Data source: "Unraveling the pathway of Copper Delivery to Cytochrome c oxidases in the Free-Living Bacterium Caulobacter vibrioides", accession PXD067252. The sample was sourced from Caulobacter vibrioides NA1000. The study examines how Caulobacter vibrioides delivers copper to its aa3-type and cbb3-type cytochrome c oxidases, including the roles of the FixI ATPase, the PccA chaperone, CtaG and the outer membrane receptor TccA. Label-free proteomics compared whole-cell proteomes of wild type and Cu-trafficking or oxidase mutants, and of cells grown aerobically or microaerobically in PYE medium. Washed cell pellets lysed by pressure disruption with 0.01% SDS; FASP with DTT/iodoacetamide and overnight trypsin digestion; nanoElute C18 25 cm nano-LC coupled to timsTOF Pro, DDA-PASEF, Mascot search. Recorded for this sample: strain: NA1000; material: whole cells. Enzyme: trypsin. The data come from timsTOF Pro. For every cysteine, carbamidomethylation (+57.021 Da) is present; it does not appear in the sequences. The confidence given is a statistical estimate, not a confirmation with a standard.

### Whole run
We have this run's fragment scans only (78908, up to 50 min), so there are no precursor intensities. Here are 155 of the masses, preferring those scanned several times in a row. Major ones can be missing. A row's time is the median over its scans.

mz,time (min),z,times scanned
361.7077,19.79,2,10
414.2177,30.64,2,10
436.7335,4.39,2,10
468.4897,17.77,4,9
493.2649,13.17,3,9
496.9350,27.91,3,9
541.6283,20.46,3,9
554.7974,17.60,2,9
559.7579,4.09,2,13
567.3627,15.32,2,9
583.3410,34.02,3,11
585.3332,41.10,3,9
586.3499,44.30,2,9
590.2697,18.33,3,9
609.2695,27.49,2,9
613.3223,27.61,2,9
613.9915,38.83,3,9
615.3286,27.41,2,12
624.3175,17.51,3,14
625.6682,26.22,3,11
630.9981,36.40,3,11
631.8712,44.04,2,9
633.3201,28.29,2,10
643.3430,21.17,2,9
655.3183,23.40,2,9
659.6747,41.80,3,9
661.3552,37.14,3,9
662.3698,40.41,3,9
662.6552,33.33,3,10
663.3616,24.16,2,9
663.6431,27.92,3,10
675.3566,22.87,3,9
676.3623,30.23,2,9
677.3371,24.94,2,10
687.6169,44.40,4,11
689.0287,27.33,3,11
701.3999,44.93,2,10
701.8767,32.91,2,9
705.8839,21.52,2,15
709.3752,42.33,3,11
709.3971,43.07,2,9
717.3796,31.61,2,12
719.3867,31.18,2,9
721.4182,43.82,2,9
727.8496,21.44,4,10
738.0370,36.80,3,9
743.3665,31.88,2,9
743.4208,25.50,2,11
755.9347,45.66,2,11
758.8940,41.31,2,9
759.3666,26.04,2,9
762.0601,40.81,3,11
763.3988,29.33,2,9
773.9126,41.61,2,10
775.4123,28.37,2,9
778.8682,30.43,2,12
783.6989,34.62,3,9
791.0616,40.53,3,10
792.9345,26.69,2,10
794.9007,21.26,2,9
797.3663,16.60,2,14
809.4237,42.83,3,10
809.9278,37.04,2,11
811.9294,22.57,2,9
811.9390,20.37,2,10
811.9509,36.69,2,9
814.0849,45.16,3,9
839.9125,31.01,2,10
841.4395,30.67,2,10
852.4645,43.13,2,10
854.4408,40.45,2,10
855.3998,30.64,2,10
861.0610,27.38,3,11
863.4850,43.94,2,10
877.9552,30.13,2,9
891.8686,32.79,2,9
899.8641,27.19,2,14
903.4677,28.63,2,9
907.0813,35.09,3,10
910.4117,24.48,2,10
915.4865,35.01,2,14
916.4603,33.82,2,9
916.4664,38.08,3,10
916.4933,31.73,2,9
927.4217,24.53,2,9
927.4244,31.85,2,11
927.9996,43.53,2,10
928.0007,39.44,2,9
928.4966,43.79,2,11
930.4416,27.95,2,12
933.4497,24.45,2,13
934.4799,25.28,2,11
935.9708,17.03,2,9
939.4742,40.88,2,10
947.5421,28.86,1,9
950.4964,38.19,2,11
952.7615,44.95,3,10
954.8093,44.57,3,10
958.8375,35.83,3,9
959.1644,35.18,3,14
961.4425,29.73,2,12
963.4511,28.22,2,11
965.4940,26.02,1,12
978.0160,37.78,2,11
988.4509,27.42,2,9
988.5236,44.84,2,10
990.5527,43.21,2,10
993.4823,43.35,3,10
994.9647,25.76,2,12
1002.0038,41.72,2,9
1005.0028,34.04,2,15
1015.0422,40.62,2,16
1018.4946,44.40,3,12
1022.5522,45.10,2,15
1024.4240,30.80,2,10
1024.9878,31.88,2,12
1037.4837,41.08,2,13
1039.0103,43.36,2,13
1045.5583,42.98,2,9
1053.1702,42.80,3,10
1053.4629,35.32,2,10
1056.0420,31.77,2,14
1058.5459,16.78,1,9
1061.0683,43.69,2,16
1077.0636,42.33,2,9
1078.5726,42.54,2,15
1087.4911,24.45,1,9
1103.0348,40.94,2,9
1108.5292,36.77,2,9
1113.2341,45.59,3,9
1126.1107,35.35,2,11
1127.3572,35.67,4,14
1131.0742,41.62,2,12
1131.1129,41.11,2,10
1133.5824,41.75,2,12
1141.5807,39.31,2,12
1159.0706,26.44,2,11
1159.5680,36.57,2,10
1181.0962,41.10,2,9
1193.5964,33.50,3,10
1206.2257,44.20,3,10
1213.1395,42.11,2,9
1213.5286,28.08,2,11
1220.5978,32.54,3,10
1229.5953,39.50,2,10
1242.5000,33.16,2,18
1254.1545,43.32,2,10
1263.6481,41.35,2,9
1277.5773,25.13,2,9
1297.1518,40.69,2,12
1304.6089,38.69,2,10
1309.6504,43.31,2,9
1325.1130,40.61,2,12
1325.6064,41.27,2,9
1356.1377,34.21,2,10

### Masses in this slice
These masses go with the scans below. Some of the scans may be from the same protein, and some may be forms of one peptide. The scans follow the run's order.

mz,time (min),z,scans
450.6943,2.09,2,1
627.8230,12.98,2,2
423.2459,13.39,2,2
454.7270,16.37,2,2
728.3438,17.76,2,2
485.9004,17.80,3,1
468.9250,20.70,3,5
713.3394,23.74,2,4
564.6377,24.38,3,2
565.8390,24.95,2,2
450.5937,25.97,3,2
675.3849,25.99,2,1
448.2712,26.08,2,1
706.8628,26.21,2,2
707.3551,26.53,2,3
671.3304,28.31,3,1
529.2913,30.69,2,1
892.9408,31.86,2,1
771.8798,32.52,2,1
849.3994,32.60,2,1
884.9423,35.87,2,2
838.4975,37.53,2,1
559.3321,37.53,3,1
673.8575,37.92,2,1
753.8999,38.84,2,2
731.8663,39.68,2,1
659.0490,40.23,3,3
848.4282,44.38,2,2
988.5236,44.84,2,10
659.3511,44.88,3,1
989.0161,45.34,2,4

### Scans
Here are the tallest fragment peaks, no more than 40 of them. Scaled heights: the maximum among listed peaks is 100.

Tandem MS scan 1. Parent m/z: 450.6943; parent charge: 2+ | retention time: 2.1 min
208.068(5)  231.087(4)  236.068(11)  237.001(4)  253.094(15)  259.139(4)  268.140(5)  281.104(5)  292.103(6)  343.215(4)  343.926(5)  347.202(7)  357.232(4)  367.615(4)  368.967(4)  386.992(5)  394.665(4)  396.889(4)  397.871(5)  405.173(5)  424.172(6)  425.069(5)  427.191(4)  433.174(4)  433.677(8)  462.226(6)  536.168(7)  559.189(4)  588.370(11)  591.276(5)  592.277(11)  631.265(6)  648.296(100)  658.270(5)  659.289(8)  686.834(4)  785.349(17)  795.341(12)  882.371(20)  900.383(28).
Ions assigned: 347.202 -> y3 +ATR; 462.226 -> y4 +D; 591.276 -> y5 +E; 648.296 -> y6 +G; 785.349 -> y7 +H; 253.094 -> b2 +DH; 259.139 -> y2-NH3; 631.265 -> y6-NH3; 292.103 -> b3-H2O; 536.168 -> b5-H2O; 900.383 -> p
Potential peptides:
1. DHGEDATR [near certain, 99%]
From: Zinc metalloprotease (CCNA_00921, A0A0H3C6T5)

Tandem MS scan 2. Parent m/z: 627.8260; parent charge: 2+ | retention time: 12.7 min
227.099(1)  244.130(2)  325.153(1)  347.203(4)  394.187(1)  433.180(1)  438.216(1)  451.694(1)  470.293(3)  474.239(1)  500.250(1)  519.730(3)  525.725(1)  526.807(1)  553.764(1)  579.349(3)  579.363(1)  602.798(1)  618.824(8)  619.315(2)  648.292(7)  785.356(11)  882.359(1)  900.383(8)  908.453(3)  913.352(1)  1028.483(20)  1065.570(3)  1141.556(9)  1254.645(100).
Against scan 1, this peptide measures about 354.26 Da heavier. Recurring here: that scan's y3, y6 and y7.
Ions assigned: 347.203 -> y3 +ATR; 648.292 -> y6 +GED; 785.356 -> y7 +H; 900.383 -> y8 +D; 1028.483 -> y9 +K; 1141.556 -> y10 +L; 470.293 -> b4; 908.453 -> b8; 882.359 -> y8-H2O; 618.824 -> p-H2O++; 619.315 -> p-NH3++; 1254.645 -> p
Potential peptides:
1. LLKDHGEDATR [near certain, 99%]
From: Zinc metalloprotease (CCNA_00921, A0A0H3C6T5)

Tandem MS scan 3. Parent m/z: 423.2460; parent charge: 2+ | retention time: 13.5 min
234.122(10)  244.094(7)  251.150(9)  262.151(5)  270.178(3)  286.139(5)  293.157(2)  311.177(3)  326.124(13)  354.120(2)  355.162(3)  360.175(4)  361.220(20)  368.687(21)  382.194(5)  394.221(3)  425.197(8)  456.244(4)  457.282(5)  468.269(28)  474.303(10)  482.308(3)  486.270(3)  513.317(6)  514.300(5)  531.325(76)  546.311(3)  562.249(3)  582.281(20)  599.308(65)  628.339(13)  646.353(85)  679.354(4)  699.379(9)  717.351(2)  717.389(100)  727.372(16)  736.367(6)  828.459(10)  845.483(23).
Ions assigned: 262.151 -> y2 +SR; 361.220 -> y3 +V; 474.303 -> y4 +L; 531.325 -> y5 +G; 646.353 -> y6 +D; 717.389 -> y7 +A; 457.282 -> y4-NH3; 513.317 -> y5-H2O; 514.300 -> y5-NH3; 628.339 -> y6-H2O; 699.379 -> y7-H2O; 355.162 -> b4-NH3; 845.483 -> p; 244.094 -> internal ADG; 286.139 -> internal DGL
Potential peptides:
1. KADGLVSR [near certain, 99%]
From: histidine kinase (CCNA_03171, A0A0H3CCG2)

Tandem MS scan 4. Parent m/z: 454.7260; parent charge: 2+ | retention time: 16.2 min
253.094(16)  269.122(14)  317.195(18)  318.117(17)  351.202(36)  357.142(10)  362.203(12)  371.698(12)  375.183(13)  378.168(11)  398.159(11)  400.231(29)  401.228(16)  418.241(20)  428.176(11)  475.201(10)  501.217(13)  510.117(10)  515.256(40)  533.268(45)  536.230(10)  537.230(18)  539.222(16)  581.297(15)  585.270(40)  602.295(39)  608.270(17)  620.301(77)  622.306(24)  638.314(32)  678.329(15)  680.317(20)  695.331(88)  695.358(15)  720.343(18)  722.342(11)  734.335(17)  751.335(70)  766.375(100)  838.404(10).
Ions assigned: 351.202 -> y3 +FGK; 581.297 -> y5 +TE; 638.314 -> y6 +G; 695.331 -> y7 +G; 766.375 -> y8 +A; 620.301 -> y6-H2O; 375.183 -> y8-NH3++; 378.168 -> internal TEF
Potential peptides:
1. AAAGGTEFGK [near certain, 99%]
From: Zinc metalloprotease (CCNA_00921, A0A0H3C6T5)
Likely interfering peptide: GVMSDTAAR [z=2] - 317.195 -> y3; 418.241 -> y4; 533.268 -> y5; 751.335 -> y7

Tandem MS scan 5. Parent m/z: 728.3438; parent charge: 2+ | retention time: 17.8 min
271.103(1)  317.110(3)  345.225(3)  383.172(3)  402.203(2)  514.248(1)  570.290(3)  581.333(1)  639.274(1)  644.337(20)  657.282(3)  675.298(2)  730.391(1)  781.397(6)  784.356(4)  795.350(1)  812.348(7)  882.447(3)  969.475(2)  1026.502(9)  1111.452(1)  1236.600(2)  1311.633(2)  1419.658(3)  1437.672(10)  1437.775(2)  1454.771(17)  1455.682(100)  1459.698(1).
Ions assigned: 345.225 -> y3 +AVR; 644.337 -> y6 +PSD; 781.397 -> y7 +H; 882.447 -> y8 +T; 969.475 -> y9 +S; 1026.502 -> y10 +G; 570.290 -> y11++ +L; 1311.633 -> y13 +GD; 317.110 -> b4; 675.298 -> b8; 812.348 -> b9 +H; 1111.452 -> b12 +PSD; 1236.600 -> y12-H2O; 657.282 -> b8-H2O; 784.356 -> a9; 1455.682 -> p
Potential peptides:
1. SGGDLGSTHPSDAVR [near certain, 99%]
From: Zinc metalloprotease (CCNA_00921, A0A0H3C6T5)

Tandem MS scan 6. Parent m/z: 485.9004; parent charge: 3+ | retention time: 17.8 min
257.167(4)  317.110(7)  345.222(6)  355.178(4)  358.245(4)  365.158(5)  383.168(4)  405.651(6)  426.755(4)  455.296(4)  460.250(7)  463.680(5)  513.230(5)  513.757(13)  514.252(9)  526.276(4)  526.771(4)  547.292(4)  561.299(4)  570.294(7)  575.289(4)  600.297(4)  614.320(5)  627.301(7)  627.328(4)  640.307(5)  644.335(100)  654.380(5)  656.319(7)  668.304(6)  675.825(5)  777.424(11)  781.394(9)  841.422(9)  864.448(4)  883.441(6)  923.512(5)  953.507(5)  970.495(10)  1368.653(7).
Same neutral mass as scan 5, in a different charge state and at about the same time. Shared peaks include that scan's b4, y3, y6, y7 and y11++.
Ions assigned: 345.222 -> y3 +AVR; 460.250 -> y4 +D; 547.292 -> y5 +S; 644.335 -> y6 +P; 781.394 -> y7 +H; 513.757 -> y10++ +GST; 570.294 -> y11++ +L; 656.319 -> y13++ +GD; 1368.653 -> y14 +G; 317.110 -> b4; 627.301 -> y6-NH3; 864.448 -> y8-H2O; 561.299 -> y11-H2O++; 675.825 -> y14-H2O++; 383.168 -> internal GSTH
Potential peptides:
1. SGGDLGSTHPSDAVR [near certain, 99%]
From: Zinc metalloprotease (CCNA_00921, A0A0H3C6T5)

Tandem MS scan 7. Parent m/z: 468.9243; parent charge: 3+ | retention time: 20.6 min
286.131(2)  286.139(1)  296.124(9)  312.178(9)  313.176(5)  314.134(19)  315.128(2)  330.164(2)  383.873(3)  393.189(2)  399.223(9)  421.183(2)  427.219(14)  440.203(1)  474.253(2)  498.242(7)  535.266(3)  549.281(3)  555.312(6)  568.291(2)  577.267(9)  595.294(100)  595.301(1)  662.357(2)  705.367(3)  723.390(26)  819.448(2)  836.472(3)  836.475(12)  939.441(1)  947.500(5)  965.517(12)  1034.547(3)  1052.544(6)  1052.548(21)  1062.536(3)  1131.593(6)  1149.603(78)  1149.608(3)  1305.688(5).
Ions assigned: 312.178 -> y2 +HR; 498.242 -> y4 +GE; 595.294 -> y5 +P; 723.390 -> y6 +K; 836.475 -> y7 +I; 965.517 -> y8 +E; 1052.548 -> y9 +S; 1149.603 -> y10 +P; 383.873 -> y10+++; 1305.688 -> y12 +GV; 819.448 -> y7-NH3; 947.500 -> y8-H2O; 474.253 -> y8-H2O++; 1034.547 -> y9-H2O; 1131.593 -> y10-H2O; 296.124 -> internal PSE-H2O; 314.134 -> internal PSE; 330.164 -> internal SEI; 421.183 -> internal PGEH; 427.219 -> internal PSEI; 555.312 -> internal PSEIK
Potential peptides:
1. VGVPSEIKPGEHR [near certain, 99%]
From: Alanine dehydrogenase (CCNA_03689, A0A0H3CC84)

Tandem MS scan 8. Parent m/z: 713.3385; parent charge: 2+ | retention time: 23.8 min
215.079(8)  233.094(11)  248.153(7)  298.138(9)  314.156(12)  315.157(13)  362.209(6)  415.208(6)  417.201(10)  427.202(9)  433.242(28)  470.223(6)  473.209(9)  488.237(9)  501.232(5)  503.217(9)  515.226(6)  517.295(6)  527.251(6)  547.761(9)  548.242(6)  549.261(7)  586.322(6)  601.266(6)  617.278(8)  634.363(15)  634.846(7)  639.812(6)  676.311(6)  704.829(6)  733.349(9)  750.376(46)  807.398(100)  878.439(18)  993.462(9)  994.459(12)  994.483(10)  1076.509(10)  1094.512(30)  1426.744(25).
Ions assigned: 362.209 -> y3 +NTK; 433.242 -> y4 +A; 750.376 -> y7 +PGY; 807.398 -> y8 +G; 878.439 -> y9 +A; 993.462 -> y10 +D; 1094.512 -> y11 +T; 547.761 -> y11++; 233.094 -> b2 +MT; 548.242 -> b5 +VTD; 733.349 -> y7-NH3; 488.237 -> y10-H2O++; 1076.509 -> y11-H2O; 314.156 -> b3-H2O; 415.208 -> b4-H2O; 601.266 -> b6-H2O; 704.829 -> p-NH3++; 417.201 -> internal TVTD
Potential peptides:
1. MTVTDAGPGYANTK [near certain, 99%]
From: Pyruvate kinase (CCNA_02130, A0A0H3C915)

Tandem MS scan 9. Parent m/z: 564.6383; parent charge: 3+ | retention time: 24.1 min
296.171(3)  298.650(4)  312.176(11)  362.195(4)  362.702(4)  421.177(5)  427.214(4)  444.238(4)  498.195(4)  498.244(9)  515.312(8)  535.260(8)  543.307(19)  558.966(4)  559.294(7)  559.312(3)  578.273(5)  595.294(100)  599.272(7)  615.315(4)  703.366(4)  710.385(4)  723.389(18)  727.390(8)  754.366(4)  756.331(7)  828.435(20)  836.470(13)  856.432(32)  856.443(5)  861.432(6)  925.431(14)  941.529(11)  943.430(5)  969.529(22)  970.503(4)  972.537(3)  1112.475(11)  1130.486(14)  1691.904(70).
Against scan 7, this peptide measures about 287.14 Da heavier. The peaks in common include that scan's y2, y4, y5, y6 and y7.
Ions assigned: 312.176 -> y2 +HR; 498.244 -> y4 +GE; 595.294 -> y5 +P; 723.389 -> y6 +K; 362.195 -> y6++; 836.470 -> y7 +I; 444.238 -> b4; 543.307 -> b5 +V; 727.390 -> b7 +PS; 856.432 -> b8 +E; 969.529 -> b9 +I; 578.273 -> y5-NH3; 427.214 -> b4-NH3; 515.312 -> a5; 828.435 -> a8; 941.529 -> a9; 558.966 -> p-NH3+++; 1691.904 -> p
Potential peptides:
1. MRVGVPSEIKPGEHR [near certain, 99%]
From: Alanine dehydrogenase (CCNA_03689, A0A0H3CC84)

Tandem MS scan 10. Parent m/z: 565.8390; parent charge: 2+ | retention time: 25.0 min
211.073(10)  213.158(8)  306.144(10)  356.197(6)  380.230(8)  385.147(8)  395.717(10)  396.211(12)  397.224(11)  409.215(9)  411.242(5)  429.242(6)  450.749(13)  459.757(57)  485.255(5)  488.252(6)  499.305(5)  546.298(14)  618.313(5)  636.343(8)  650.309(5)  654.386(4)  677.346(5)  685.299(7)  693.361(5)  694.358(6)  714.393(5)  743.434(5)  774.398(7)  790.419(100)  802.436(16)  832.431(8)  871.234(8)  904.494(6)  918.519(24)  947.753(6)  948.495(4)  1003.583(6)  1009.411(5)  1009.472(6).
Ions assigned: 409.215 -> y3 +FSR; 636.343 -> y5 +QV; 693.361 -> y6 +G; 790.419 -> y7 +P; 395.717 -> y7++; 918.519 -> y8 +K; 459.757 -> y8++; 213.158 -> b2 +IV; 450.749 -> y8-H2O++
Potential peptides:
1. IVKPGQVFSR [near certain, 99%]
From: Nucleoside-diphosphate-sugar epimerase (CCNA_01108, A0A0H3C7B7)

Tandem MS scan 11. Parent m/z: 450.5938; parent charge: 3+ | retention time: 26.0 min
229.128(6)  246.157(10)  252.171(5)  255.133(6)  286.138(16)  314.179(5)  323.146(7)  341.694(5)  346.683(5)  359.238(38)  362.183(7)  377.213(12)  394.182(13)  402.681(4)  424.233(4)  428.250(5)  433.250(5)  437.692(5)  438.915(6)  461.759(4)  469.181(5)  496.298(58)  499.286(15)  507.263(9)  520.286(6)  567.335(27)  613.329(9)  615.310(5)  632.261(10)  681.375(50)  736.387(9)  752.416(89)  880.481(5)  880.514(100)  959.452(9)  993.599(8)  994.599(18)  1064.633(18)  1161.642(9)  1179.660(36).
Ions assigned: 246.157 -> y2 +AR; 359.238 -> y3 +L; 496.298 -> y4 +H; 567.335 -> y5 +A; 681.375 -> y6 +N; 752.416 -> y7 +A; 880.514 -> y8 +K; 993.599 -> y9 +L; 1064.633 -> y10 +A; 1179.660 -> y11 +D; 286.138 -> b3 +GLD; 229.128 -> y2-NH3; 1161.642 -> y11-H2O; 323.146 -> internal NAH; 394.182 -> internal ANAH; 428.250 -> internal DALK
Potential peptides:
1. GLDALKANAHLAR [near certain, 99%]
From: Alanine dehydrogenase (CCNA_03689, A0A0H3CC84)

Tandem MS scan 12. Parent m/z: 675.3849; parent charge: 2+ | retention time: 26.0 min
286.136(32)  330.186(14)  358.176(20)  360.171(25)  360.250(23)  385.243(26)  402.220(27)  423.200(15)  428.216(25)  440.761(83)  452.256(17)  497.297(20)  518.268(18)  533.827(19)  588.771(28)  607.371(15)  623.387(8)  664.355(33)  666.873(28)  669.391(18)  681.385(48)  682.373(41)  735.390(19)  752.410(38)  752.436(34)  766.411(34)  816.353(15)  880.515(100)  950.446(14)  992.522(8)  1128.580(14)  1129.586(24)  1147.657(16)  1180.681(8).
Same neutral mass as scan 11, in a different charge state and at about the same time. Recurring here: scan 11's b3, y6, y7 and y8.
Ions assigned: 681.385 -> y6; 752.410 -> y7 +A; 880.515 -> y8 +K; 440.761 -> y8++; 497.297 -> y9++ +L; 286.136 -> b3 +GLD; 669.391 -> b7; 664.355 -> y6-NH3; 735.390 -> y7-NH3; 452.256 -> b5-H2O; 766.411 -> b8-NH3; 666.873 -> p-NH3++
Potential peptides:
1. GLDALKANAHLAR [very likely, 90%]
From: Alanine dehydrogenase (CCNA_03689, A0A0H3CC84)

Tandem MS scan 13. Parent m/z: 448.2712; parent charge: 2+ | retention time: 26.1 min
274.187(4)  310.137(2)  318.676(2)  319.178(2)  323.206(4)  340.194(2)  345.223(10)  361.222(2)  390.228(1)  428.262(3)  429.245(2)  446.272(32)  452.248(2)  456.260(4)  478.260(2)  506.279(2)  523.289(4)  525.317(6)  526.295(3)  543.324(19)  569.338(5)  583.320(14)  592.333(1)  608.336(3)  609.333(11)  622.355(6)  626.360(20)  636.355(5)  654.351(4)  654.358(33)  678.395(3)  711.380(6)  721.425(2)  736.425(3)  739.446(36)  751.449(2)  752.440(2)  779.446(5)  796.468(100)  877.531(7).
Ions assigned: nothing assigned
Potential peptides: no reliable match

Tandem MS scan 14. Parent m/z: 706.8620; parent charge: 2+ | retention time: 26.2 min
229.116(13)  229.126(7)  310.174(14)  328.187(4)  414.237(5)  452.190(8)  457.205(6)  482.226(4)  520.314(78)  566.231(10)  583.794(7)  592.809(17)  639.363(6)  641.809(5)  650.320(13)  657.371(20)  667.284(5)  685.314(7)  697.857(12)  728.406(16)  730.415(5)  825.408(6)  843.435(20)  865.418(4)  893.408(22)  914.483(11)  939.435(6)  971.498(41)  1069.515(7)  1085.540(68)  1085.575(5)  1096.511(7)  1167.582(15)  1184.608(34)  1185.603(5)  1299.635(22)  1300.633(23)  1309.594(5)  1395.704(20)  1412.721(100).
Ions assigned: 310.174 -> y2 +YK; 520.314 -> y4 +PL; 657.371 -> y5 +H; 728.406 -> y6 +A; 843.435 -> y7 +D; 914.483 -> y8 +A; 971.498 -> y9 +G; 1085.540 -> y10 +N; 1184.608 -> y11 +V; 592.809 -> y11++; 1299.635 -> y12 +D; 650.320 -> y12++; 229.116 -> b2 +ID; 328.187 -> b3 +V; 685.314 -> b7; 893.408 -> b9 +AH; 1167.582 -> y11-NH3; 583.794 -> y11-H2O++; 641.809 -> y12-NH3++; 482.226 -> b5-NH3; 865.418 -> a9; 697.857 -> p-H2O++; 1412.721 -> p; 1185.603 -> y11 iso1; 1300.633 -> y12 iso1
Potential peptides:
1. IDVNGADAHPLYK [near certain, 99%]
From: Glutathione peroxidase (CCNA_01804, A0A0H3C8V1)

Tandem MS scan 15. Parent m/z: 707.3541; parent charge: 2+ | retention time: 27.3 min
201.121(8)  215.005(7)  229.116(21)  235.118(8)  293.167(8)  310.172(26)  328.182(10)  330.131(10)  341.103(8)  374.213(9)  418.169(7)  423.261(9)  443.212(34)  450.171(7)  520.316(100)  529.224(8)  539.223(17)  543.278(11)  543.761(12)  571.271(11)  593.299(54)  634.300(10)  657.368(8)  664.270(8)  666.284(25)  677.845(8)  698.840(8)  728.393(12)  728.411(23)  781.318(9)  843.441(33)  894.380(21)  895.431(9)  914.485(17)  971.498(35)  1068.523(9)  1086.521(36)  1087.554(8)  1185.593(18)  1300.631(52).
Compared with scan 14, this peptide measures about 0.98 Da heavier. Shared peaks include scan 14's b3, y2, y4, y5, y6, y7, y8 and y9. Shifted by that mass, divided by the ion's charge: that scan's b9 to 894.380, y10 to 1086.521, y11 to 1185.593, y11++ to 593.299, y12 to 1300.631.
Ions assigned: 310.172 -> y2 +YK; 423.261 -> y3 +L; 520.316 -> y4 +P; 657.368 -> y5 +H; 728.411 -> y6 +A; 843.441 -> y7 +D; 914.485 -> y8 +A; 971.498 -> y9 +G; 1086.521 -> y10 +N(deam); 543.761 -> y10++; 1185.593 -> y11 +V; 593.299 -> y11++; 1300.631 -> y12 +D; 229.116 -> b2 +ID; 328.182 -> b3 +V; 443.212 -> b4 +N(deam); 571.271 -> b6 +GA; 894.380 -> b9 +DAH; 634.300 -> b12++ +PLY; 1068.523 -> y10-H2O; 201.121 -> a2; 543.278 -> a6; 698.840 -> p-NH3++; 235.118 -> internal HP; 330.131 -> internal DVN(deam)
Potential peptides:
1. IDVN(deam)GADAHPLYK [near certain, 99%]
From: Glutathione peroxidase (CCNA_01804, A0A0H3C8V1)

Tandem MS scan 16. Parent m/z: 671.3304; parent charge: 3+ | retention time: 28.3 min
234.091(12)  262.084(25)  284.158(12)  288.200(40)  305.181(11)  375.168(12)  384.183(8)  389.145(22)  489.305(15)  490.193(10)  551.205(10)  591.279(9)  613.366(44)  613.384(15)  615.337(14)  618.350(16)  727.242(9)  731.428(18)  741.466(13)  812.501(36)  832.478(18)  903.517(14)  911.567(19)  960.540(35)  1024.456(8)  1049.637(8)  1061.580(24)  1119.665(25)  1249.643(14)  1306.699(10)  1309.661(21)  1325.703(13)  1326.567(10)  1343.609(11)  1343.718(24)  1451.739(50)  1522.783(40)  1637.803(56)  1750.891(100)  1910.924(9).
Ions assigned: 288.200 -> y2 +LR; 613.366 -> y5 +PID; 741.466 -> y6 +K; 812.501 -> y7 +A; 911.567 -> y8 +V; 1119.665 -> y10 +AH; 1451.739 -> y13 +GCD; 1522.783 -> y14 +A; 1637.803 -> y15 +D; 1750.891 -> y16 +L; 1910.924 -> y17 +C; 262.084 -> b2 +TC; 375.168 -> b3 +L; 490.193 -> b4 +D; 551.205 -> b10++; 234.091 -> a2
Potential peptides:
1. TCLDAGCDAHVAKPIDLR [near certain, 99%]
From: histidine kinase (CCNA_03171, A0A0H3CCG2)

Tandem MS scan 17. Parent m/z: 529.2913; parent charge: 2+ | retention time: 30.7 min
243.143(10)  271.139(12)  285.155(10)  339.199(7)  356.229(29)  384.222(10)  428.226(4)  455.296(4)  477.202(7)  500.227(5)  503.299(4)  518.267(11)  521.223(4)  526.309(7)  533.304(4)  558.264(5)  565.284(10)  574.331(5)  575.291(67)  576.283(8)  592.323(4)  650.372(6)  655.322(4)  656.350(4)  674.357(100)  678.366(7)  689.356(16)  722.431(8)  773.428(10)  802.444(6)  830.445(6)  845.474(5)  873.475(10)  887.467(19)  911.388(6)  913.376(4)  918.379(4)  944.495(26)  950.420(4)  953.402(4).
Ions assigned: 518.267 -> y5; 575.291 -> y6 +G; 674.357 -> y7 +V; 773.428 -> y8 +V; 830.445 -> y9 +G; 887.467 -> y10 +G; 944.495 -> y11 +G; 285.155 -> b4; 384.222 -> b5 +V; 558.264 -> y6-NH3; 656.350 -> y7-H2O; 356.229 -> a5; 271.139 -> internal GGGV
Potential peptides:
1. LGGGVVGSNAAR [near certain, 99%]
From: Alanine dehydrogenase (CCNA_03689, A0A0H3CC84)

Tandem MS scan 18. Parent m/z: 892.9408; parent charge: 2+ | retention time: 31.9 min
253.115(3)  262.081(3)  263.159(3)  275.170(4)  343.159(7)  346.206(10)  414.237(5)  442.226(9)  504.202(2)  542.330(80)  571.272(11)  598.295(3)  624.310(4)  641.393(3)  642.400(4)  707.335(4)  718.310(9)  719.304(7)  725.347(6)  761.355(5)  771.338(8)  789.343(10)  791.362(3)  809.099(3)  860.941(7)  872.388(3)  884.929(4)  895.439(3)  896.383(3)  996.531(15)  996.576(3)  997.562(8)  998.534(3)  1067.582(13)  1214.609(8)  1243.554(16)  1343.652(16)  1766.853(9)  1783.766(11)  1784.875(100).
Ions assigned: 275.170 -> y2 +QK; 346.206 -> y3 +A; 542.330 -> y5 +PV; 641.393 -> y6 +V; 996.531 -> y9 +PEE; 1067.582 -> y10 +A; 1214.609 -> y11 +M(ox); 1343.652 -> y12 +E; 343.159 -> b4; 442.226 -> b5 +V; 571.272 -> b6 +E; 718.310 -> b7 +M(ox); 789.343 -> b8 +A; 1243.554 -> b12; 725.347 -> b8-CH4SO; 771.338 -> b8-H2O; 414.237 -> a5; 860.941 -> p-CH4SO++; 1784.875 -> p
Potential peptides:
1. GDLGVEM(ox)APEEVPVAQK [near certain, 99%]
From: Pyruvate kinase (CCNA_02130, A0A0H3C915)

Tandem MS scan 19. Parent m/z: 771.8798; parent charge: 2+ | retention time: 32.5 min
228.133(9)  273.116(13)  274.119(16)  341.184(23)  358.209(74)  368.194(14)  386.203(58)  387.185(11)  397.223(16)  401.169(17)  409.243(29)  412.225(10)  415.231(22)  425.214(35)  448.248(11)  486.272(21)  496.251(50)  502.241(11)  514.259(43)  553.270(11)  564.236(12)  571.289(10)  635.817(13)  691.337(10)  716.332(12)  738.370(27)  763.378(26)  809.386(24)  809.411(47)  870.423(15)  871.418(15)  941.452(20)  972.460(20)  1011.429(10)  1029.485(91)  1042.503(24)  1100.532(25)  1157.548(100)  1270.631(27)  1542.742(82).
Ions assigned: 409.243 -> y3 +YVK; 738.370 -> y6 +DDV; 809.411 -> y7 +A; 972.460 -> y8 +Y; 1029.485 -> y9 +G; 1100.532 -> y10 +A; 1157.548 -> y11 +G; 1270.631 -> y12 +L; 635.817 -> y12++; 273.116 -> b4; 386.203 -> b5 +L; 514.259 -> b7 +GA; 571.289 -> b8 +G; 691.337 -> y14-NH3++; 368.194 -> b5-H2O; 425.214 -> b6-H2O; 496.251 -> b7-H2O; 553.270 -> b8-H2O; 716.332 -> b9-H2O; 358.209 -> a5; 1542.742 -> p; 228.133 -> internal GLG; 401.169 -> internal ADDV
Potential peptides:
1. SGAGLGAGYADDVYVK [near certain, 99%]
From: Alanine dehydrogenase (CCNA_03689, A0A0H3CC84)

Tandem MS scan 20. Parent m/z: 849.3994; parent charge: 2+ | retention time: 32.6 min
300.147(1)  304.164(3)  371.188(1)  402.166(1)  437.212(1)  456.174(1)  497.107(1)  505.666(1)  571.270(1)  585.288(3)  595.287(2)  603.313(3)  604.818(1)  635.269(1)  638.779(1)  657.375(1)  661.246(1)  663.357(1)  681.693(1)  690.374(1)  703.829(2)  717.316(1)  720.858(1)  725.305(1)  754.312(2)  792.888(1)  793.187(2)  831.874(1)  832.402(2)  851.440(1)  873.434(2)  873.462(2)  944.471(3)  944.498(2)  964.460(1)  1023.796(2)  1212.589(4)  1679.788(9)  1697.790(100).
Ions assigned: 304.164 -> y2 +ER; 603.313 -> y5 +ALD; 873.434 -> y8 +QAA; 944.471 -> y9 +A; 1212.589 -> y11 +HM; 720.858 -> y13++ +LD; 371.188 -> b4; 754.312 -> b7 +DHM; 402.166 -> y3-NH3; 585.288 -> y5-H2O; 1697.790 -> p
Potential peptides:
1. EGALDHMAQAAALDER [very likely, 90%]
From: histidine kinase (CCNA_03171, A0A0H3CCG2)

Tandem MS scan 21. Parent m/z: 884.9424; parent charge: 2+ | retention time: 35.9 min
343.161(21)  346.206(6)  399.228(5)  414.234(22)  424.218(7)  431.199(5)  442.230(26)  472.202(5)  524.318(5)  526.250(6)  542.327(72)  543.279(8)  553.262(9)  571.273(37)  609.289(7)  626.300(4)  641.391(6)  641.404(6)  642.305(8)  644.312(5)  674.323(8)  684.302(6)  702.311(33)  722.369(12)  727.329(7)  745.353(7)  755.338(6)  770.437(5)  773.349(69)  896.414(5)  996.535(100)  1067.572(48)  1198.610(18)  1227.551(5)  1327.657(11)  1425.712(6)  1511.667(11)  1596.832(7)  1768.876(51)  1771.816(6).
Compared with scan 18, the neutral mass is about 16.00 Da lighter. Shared peaks include scan 18's b4, b5, b6, y3, y5, y6, y9 and y10. Moved by the same mass: that scan's b7 to 702.311, b8 to 773.349, b12 to 1227.551, y11 to 1198.610, y12 to 1327.657.
Ions assigned: 346.206 -> y3 +AQK; 542.327 -> y5 +PV; 641.404 -> y6 +V; 770.437 -> y7 +E; 996.535 -> y9 +PE; 1067.572 -> y10 +A; 1198.610 -> y11 +M; 1327.657 -> y12 +E; 1596.832 -> y15 +LGV; 343.161 -> b4; 442.230 -> b5 +V; 571.273 -> b6 +E; 702.311 -> b7 +M; 773.349 -> b8 +A; 1227.551 -> b12; 424.218 -> b5-H2O; 553.262 -> b6-H2O; 684.302 -> b7-H2O; 755.338 -> b8-H2O; 414.234 -> a5; 543.279 -> a6; 745.353 -> a8; 1768.876 -> p
Potential peptides:
1. GDLGVEMAPEEVPVAQK [near certain, 99%]
From: Pyruvate kinase (CCNA_02130, A0A0H3C915)

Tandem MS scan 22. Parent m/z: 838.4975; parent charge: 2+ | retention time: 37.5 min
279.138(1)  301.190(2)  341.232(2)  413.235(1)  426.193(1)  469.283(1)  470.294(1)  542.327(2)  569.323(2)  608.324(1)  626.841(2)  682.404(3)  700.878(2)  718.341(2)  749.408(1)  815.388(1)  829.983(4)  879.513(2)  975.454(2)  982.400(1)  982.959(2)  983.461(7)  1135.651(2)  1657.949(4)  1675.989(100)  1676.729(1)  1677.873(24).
Ions assigned: 301.190 -> y3 +GPK; 542.327 -> y5 +LQ; 682.404 -> y13++; 469.283 -> b4; 829.983 -> p-NH3++; 1675.989 -> p
Potential peptides:
1. VVNRPLGVLADLQGPK [very likely, 90%]
From: Pyruvate kinase (CCNA_02130, A0A0H3C915)

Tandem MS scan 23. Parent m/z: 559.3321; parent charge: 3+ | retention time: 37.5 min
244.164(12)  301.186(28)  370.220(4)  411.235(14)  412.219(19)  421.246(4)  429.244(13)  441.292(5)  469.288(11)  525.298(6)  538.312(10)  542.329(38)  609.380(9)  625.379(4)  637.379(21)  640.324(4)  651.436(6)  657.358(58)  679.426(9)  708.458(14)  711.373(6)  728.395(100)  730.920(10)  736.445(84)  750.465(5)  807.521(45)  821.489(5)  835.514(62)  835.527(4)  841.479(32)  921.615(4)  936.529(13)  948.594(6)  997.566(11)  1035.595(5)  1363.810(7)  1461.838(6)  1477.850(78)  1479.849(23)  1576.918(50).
The same neutral mass as scan 22, in a different charge state and at about the same time. Shared peaks include that scan's b4, y3 and y5.
Ions assigned: 244.164 -> y2 +PK; 301.186 -> y3 +G; 429.244 -> y4 +Q; 542.329 -> y5 +L; 657.358 -> y6 +D; 728.395 -> y7 +A; 841.479 -> y8 +L; 421.246 -> y8++; 997.566 -> y10 +GV; 1363.810 -> y13 +RPL; 1477.850 -> y14 +N; 1576.918 -> y15 +V; 469.288 -> b4; 679.426 -> b6 +PL; 736.445 -> b7 +G; 835.514 -> b8 +V; 948.594 -> b9 +L; 411.235 -> y4-H2O; 412.219 -> y4-NH3; 525.298 -> y5-NH3; 640.324 -> y6-NH3; 711.373 -> y7-NH3; 730.920 -> y14-NH3++; 441.292 -> a4; 807.521 -> a8; 370.220 -> internal VNR
Potential peptides:
1. VVNRPLGVLADLQGPK [near certain, 99%]
From: Pyruvate kinase (CCNA_02130, A0A0H3C915)

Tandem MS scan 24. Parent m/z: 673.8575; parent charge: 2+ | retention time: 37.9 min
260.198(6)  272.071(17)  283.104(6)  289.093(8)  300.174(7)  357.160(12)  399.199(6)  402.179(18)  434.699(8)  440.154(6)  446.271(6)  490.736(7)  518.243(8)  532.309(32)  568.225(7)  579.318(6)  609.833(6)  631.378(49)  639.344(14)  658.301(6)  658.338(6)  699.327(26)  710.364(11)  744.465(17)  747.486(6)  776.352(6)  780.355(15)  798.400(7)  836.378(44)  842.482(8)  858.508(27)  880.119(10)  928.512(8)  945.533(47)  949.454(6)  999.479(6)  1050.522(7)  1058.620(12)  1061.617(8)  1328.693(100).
Ions assigned: 260.198 -> y2 +LK; 532.309 -> y5 +SNA; 631.378 -> y6 +V; 744.465 -> y7 +L; 858.508 -> y8 +N; 945.533 -> y9 +S; 1058.620 -> y10 +L; 609.833 -> y11++ +C; 289.093 -> b2 +QC; 402.179 -> b3 +L; 928.512 -> y9-NH3; 272.071 -> b2-NH3; 699.327 -> b6-NH3
Potential peptides:
1. QCLSNLVSNALK [near certain, 99%]
From: histidine kinase (CCNA_03171, A0A0H3CCG2)

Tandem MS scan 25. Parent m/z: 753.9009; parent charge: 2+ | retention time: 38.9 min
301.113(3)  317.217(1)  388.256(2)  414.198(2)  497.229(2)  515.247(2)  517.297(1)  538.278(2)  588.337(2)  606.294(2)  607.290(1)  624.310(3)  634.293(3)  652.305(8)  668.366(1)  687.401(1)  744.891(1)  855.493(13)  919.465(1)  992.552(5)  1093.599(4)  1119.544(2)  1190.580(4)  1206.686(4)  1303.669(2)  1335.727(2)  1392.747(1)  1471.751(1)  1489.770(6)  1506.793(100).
Ions assigned: 317.217 -> y3 +LGK; 388.256 -> y4 +A; 517.297 -> y5 +E; 588.337 -> y6 +A; 687.401 -> y7 +V; 855.493 -> y9 +PA; 992.552 -> y10 +H; 1093.599 -> y11 +T; 1206.686 -> y12 +L; 1335.727 -> y13 +E; 668.366 -> y13++; 1392.747 -> y14 +G; 301.113 -> b3 +NGE; 414.198 -> b4 +L; 515.247 -> b5 +T; 652.305 -> b6 +H; 919.465 -> b9 +PAV; 1119.544 -> b11 +AE; 1190.580 -> b12 +A; 1303.669 -> b13 +L; 634.293 -> b6-H2O; 624.310 -> a6; 744.891 -> p-H2O++; 1506.793 -> p
Potential peptides:
1. NGELTHPAVAEALGK [near certain, 99%]
From: Alanine dehydrogenase (CCNA_03689, A0A0H3CC84)

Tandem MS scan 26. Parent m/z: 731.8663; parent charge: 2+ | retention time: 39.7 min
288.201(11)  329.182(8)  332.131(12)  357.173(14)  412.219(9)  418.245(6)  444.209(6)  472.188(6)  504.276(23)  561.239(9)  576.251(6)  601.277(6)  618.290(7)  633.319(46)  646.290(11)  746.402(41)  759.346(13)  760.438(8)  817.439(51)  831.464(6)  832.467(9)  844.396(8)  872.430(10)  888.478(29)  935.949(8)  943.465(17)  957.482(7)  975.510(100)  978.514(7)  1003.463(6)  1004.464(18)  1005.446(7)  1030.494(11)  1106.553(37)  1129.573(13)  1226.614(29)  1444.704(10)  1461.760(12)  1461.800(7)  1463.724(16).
Ions assigned: 288.201 -> y2 +LR; 504.276 -> y4 +SE; 633.319 -> y5 +E; 746.402 -> y6 +L; 817.439 -> y7 +A; 888.478 -> y8 +A; 975.510 -> y9 +S; 1106.553 -> y10 +M; 618.290 -> y11++ +E; 357.173 -> b4; 646.290 -> b7 +MSA; 329.182 -> a4
Potential peptides:
1. GVAEMSAALESELR [near certain, 99%]
From: histidine kinase (CCNA_03171, A0A0H3CCG2)

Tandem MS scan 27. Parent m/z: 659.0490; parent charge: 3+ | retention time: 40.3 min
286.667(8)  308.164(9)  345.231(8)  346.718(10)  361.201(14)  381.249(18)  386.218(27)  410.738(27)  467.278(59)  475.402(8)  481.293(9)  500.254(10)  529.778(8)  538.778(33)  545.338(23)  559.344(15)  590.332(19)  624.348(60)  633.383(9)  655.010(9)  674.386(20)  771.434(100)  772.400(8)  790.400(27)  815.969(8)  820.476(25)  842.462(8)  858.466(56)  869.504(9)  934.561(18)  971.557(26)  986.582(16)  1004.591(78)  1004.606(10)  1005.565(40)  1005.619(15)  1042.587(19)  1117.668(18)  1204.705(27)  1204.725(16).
Ions assigned: 345.231 -> y3 +AVR; 545.338 -> y5 +IS; 674.386 -> y6 +E; 771.434 -> y7 +P; 386.218 -> y7++; 858.466 -> y8 +S; 971.557 -> y9 +L; 1042.587 -> y10 +A; 624.348 -> b5; 361.201 -> b6++ +P; 820.476 -> b7 +V; 410.738 -> b7++; 467.278 -> b8++ +L; 1004.591 -> b9 +A; 1117.668 -> b10 +L; 559.344 -> b10++; 1204.705 -> b11 +S; 815.969 -> b15++; 986.582 -> b9-H2O; 842.462 -> b16-H2O++; 381.249 -> internal PVLA
Potential peptides:
1. ERPLQPVLALSPEISAVR [toss-up, 50%]
2. ERPLQPVLALSPELSAVR [toss-up, 50%]
These differ only by I and L, which have the same mass.
From: Pyruvate kinase (CCNA_02130, A0A0H3C915)

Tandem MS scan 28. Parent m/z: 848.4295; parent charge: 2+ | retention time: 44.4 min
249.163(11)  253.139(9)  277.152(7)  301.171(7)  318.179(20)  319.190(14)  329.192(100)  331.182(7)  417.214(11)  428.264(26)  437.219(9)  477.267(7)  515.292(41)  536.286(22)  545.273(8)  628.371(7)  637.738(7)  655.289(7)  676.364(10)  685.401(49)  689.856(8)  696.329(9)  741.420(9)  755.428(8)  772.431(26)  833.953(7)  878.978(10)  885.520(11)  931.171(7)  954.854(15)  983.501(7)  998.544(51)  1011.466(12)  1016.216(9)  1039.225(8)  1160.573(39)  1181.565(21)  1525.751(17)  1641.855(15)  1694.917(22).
Ions assigned: 329.192 -> y3 +PGR; 428.264 -> y4 +V; 515.292 -> y5 +S; 628.371 -> y6 +L; 685.401 -> y7 +G; 772.431 -> y8 +S; 885.520 -> y9 +L; 1160.573 -> y11 +CD; 689.856 -> y13++ +AF; 1525.751 -> y14 +F; 318.179 -> b3 +AVF; 536.286 -> b5 +AF; 696.329 -> b6 +C; 1011.466 -> b9 +DLS; 1181.565 -> b11 +GL; 983.501 -> y10-NH3
Potential peptides:
1. AVFAFCDLSGLSVPGR [near certain, 99%]
From: Pentapeptide repeat protein (CCNA_02343, A0A0H3C8U2)

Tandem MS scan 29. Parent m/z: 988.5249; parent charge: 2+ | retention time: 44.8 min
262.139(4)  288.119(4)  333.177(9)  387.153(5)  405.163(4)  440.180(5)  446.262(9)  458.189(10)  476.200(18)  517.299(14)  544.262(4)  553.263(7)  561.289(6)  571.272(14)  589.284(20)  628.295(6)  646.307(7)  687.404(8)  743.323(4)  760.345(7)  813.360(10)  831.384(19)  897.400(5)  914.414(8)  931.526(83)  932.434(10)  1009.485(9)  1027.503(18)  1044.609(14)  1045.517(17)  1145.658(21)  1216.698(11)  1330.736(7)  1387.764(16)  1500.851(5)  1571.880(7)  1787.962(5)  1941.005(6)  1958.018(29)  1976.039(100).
Ions assigned: 262.139 -> y2 +DK; 333.177 -> y3 +A; 446.262 -> y4 +L; 517.299 -> y5 +A; 687.404 -> y7 +GL; 931.526 -> y9 +PF; 1044.609 -> y10 +L; 1145.658 -> y11 +T; 1216.698 -> y12 +A; 1330.736 -> y13 +N; 1387.764 -> y14 +G; 1500.851 -> y15 +L; 1571.880 -> y16 +A; 1787.962 -> y18 +SE; 405.163 -> b4; 476.200 -> b5 +A; 589.284 -> b6 +L; 646.307 -> b7 +G; 760.345 -> b8 +N; 831.384 -> b9 +A; 932.434 -> b10 +T; 1045.517 -> b11 +L; 387.153 -> b4-H2O; 458.189 -> b5-H2O; 571.272 -> b6-H2O; 628.295 -> b7-H2O; 743.323 -> b8-NH3; 914.414 -> b10-H2O; 1027.503 -> b11-H2O; 561.289 -> a6; 1976.039 -> p; 288.119 -> internal SEA
Potential peptides:
1. TSSEALGNATLPFGLALADK [near certain, 99%]
From: Alanine dehydrogenase (CCNA_03689, A0A0H3CC84)

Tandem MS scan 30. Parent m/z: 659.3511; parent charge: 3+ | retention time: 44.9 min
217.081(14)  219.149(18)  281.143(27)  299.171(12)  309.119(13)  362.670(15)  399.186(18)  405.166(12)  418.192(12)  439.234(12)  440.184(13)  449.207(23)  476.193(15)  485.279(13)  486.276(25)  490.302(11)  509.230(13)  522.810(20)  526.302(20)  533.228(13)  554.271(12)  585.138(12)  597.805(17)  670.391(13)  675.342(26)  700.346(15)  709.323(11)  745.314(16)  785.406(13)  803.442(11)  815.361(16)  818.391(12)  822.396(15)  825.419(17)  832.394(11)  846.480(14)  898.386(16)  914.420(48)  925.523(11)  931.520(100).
Same neutral mass as scan 29, in a different charge state and at about the same time. The peaks in common include that scan's b4, b5 and y9.
Ions assigned: 931.520 -> y9; 522.810 -> y10++ +L; 405.166 -> b4; 476.193 -> b5 +A; 914.420 -> b10-H2O
Potential peptides:
1. TSSEALGNATLPFGLALADK [toss-up, 60%]
From: Alanine dehydrogenase (CCNA_03689, A0A0H3CC84), if the peptide is right

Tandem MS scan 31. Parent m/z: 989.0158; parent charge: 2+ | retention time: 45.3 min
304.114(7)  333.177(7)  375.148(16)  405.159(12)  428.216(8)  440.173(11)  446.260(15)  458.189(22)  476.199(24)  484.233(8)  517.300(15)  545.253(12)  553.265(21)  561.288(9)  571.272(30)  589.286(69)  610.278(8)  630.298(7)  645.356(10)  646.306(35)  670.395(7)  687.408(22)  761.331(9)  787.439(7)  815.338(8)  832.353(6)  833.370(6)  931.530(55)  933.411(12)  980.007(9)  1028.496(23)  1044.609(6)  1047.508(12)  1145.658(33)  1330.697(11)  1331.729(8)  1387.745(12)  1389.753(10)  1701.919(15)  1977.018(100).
Against scan 29, the neutral mass is about 0.98 Da heavier. The peaks in common include scan 29's b7, y3, y4, y5, y7, y9, y10 and y11. Shifted by that mass: that scan's b8 to 761.331, b9 to 832.353, b10 to 933.411, y13 to 1331.729.
Ions assigned: 333.177 -> y3 +ADK; 446.260 -> y4 +L; 517.300 -> y5 +A; 687.408 -> y7 +GL; 931.530 -> y9 +PF; 1044.609 -> y10 +L; 1145.658 -> y11 +T; 1331.729 -> y13 +N(deam)A; 1701.919 -> y17; 405.159 -> b4; 476.199 -> b5 +A; 589.286 -> b6 +L; 646.306 -> b7 +G; 761.331 -> b8 +N(deam); 832.353 -> b9 +A; 933.411 -> b10 +T; 458.189 -> b5-H2O; 571.272 -> b6-H2O; 815.338 -> b9-NH3; 1028.496 -> b11-H2O; 561.288 -> a6; 980.007 -> p-H2O++; 1977.018 -> p; 304.114 -> internal SSE; 375.148 -> internal SSEA
Potential peptides:
1. TSSEALGN(deam)ATLPFGLALADK [near certain, 98%]
From: Alanine dehydrogenase (CCNA_03689, A0A0H3CC84)

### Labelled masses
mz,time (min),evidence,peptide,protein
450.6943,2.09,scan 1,DHGEDATR,Zinc metalloprotease (A0A0H3C6T5)
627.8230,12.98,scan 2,LLKDHGEDATR,Zinc metalloprotease (A0A0H3C6T5)
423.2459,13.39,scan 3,KADGLVSR,histidine kinase (A0A0H3CCG2)
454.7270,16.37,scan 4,AAAGGTEFGK,Zinc metalloprotease (A0A0H3C6T5)
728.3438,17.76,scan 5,SGGDLGSTHPSDAVR,Zinc metalloprotease (A0A0H3C6T5)
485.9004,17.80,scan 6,SGGDLGSTHPSDAVR,Zinc metalloprotease (A0A0H3C6T5)
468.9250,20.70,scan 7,VGVPSEIKPGEHR,Alanine dehydrogenase (A0A0H3CC84)
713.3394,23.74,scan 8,MTVTDAGPGYANTK,Pyruvate kinase (A0A0H3C915)
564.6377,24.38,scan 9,MRVGVPSEIKPGEHR,Alanine dehydrogenase (A0A0H3CC84)
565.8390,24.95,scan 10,IVKPGQVFSR,Nucleoside-diphosphate-sugar epimerase (A0A0H3C7B7)
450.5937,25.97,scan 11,GLDALKANAHLAR,Alanine dehydrogenase (A0A0H3CC84)
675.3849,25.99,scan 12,GLDALKANAHLAR,Alanine dehydrogenase (A0A0H3CC84)
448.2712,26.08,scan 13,not assigned,-
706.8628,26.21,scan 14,IDVNGADAHPLYK,Glutathione peroxidase (A0A0H3C8V1)
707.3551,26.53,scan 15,IDVN(deam)GADAHPLYK,Glutathione peroxidase (A0A0H3C8V1)
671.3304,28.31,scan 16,TCLDAGCDAHVAKPIDLR,histidine kinase (A0A0H3CCG2)
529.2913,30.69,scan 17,LGGGVVGSNAAR,Alanine dehydrogenase (A0A0H3CC84)
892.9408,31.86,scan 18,GDLGVEM(ox)APEEVPVAQK,Pyruvate kinase (A0A0H3C915)
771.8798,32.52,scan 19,SGAGLGAGYADDVYVK,Alanine dehydrogenase (A0A0H3CC84)
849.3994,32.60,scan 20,EGALDHMAQAAALDER,histidine kinase (A0A0H3CCG2)
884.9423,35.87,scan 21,GDLGVEMAPEEVPVAQK,Pyruvate kinase (A0A0H3C915)
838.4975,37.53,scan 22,VVNRPLGVLADLQGPK,Pyruvate kinase (A0A0H3C915)
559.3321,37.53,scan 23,VVNRPLGVLADLQGPK,Pyruvate kinase (A0A0H3C915)
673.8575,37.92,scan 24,QCLSNLVSNALK,histidine kinase (A0A0H3CCG2)
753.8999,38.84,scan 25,NGELTHPAVAEALGK,Alanine dehydrogenase (A0A0H3CC84)
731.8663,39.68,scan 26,GVAEMSAALESELR,histidine kinase (A0A0H3CCG2)
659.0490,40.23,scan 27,ERPLQPVLALSPEISAVR (I or L uncertain),Pyruvate kinase (A0A0H3C915)
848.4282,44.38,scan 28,AVFAFCDLSGLSVPGR,Pentapeptide repeat protein (A0A0H3C8U2)
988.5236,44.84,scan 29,TSSEALGNATLPFGLALADK,Alanine dehydrogenase (A0A0H3CC84)
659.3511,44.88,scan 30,TSSEALGNATLPFGLALADK (uncertain),"Alanine dehydrogenase (A0A0H3CC84), if the peptide is right"
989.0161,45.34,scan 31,TSSEALGN(deam)ATLPFGLALADK,Alanine dehydrogenase (A0A0H3CC84)

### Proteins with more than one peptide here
- Scans 1, 2, 4, 5 and 6: 4 peptides of Zinc metalloprotease (CCNA_00921, A0A0H3C6T5). These scans cover residues 156-176 and 224-238 of its 251 residues.
- Scans 3, 16, 20, 24 and 26: 5 peptides of histidine kinase (CCNA_03171, A0A0H3CCG2). These scans cover residues 205-220, 374-381, 387-400, 583-594 and 808-825 of its 850 residues.
- Scans 7, 9, 11, 12, 17, 19, 25, 29 and 31: 7 peptides of Alanine dehydrogenase (CCNA_03689, A0A0H3CC84). These scans cover residues 1-15, 37-52, 174-185, 308-340 and 346-360 of its 370 residues. Scan 30 may belong here too.
- Scans 8, 18, 21, 22, 23 and 27: 4 peptides of Pyruvate kinase (CCNA_02130, A0A0H3C915). These scans cover residues 59-74, 133-146, 242-258 and 388-405 of its 476 residues.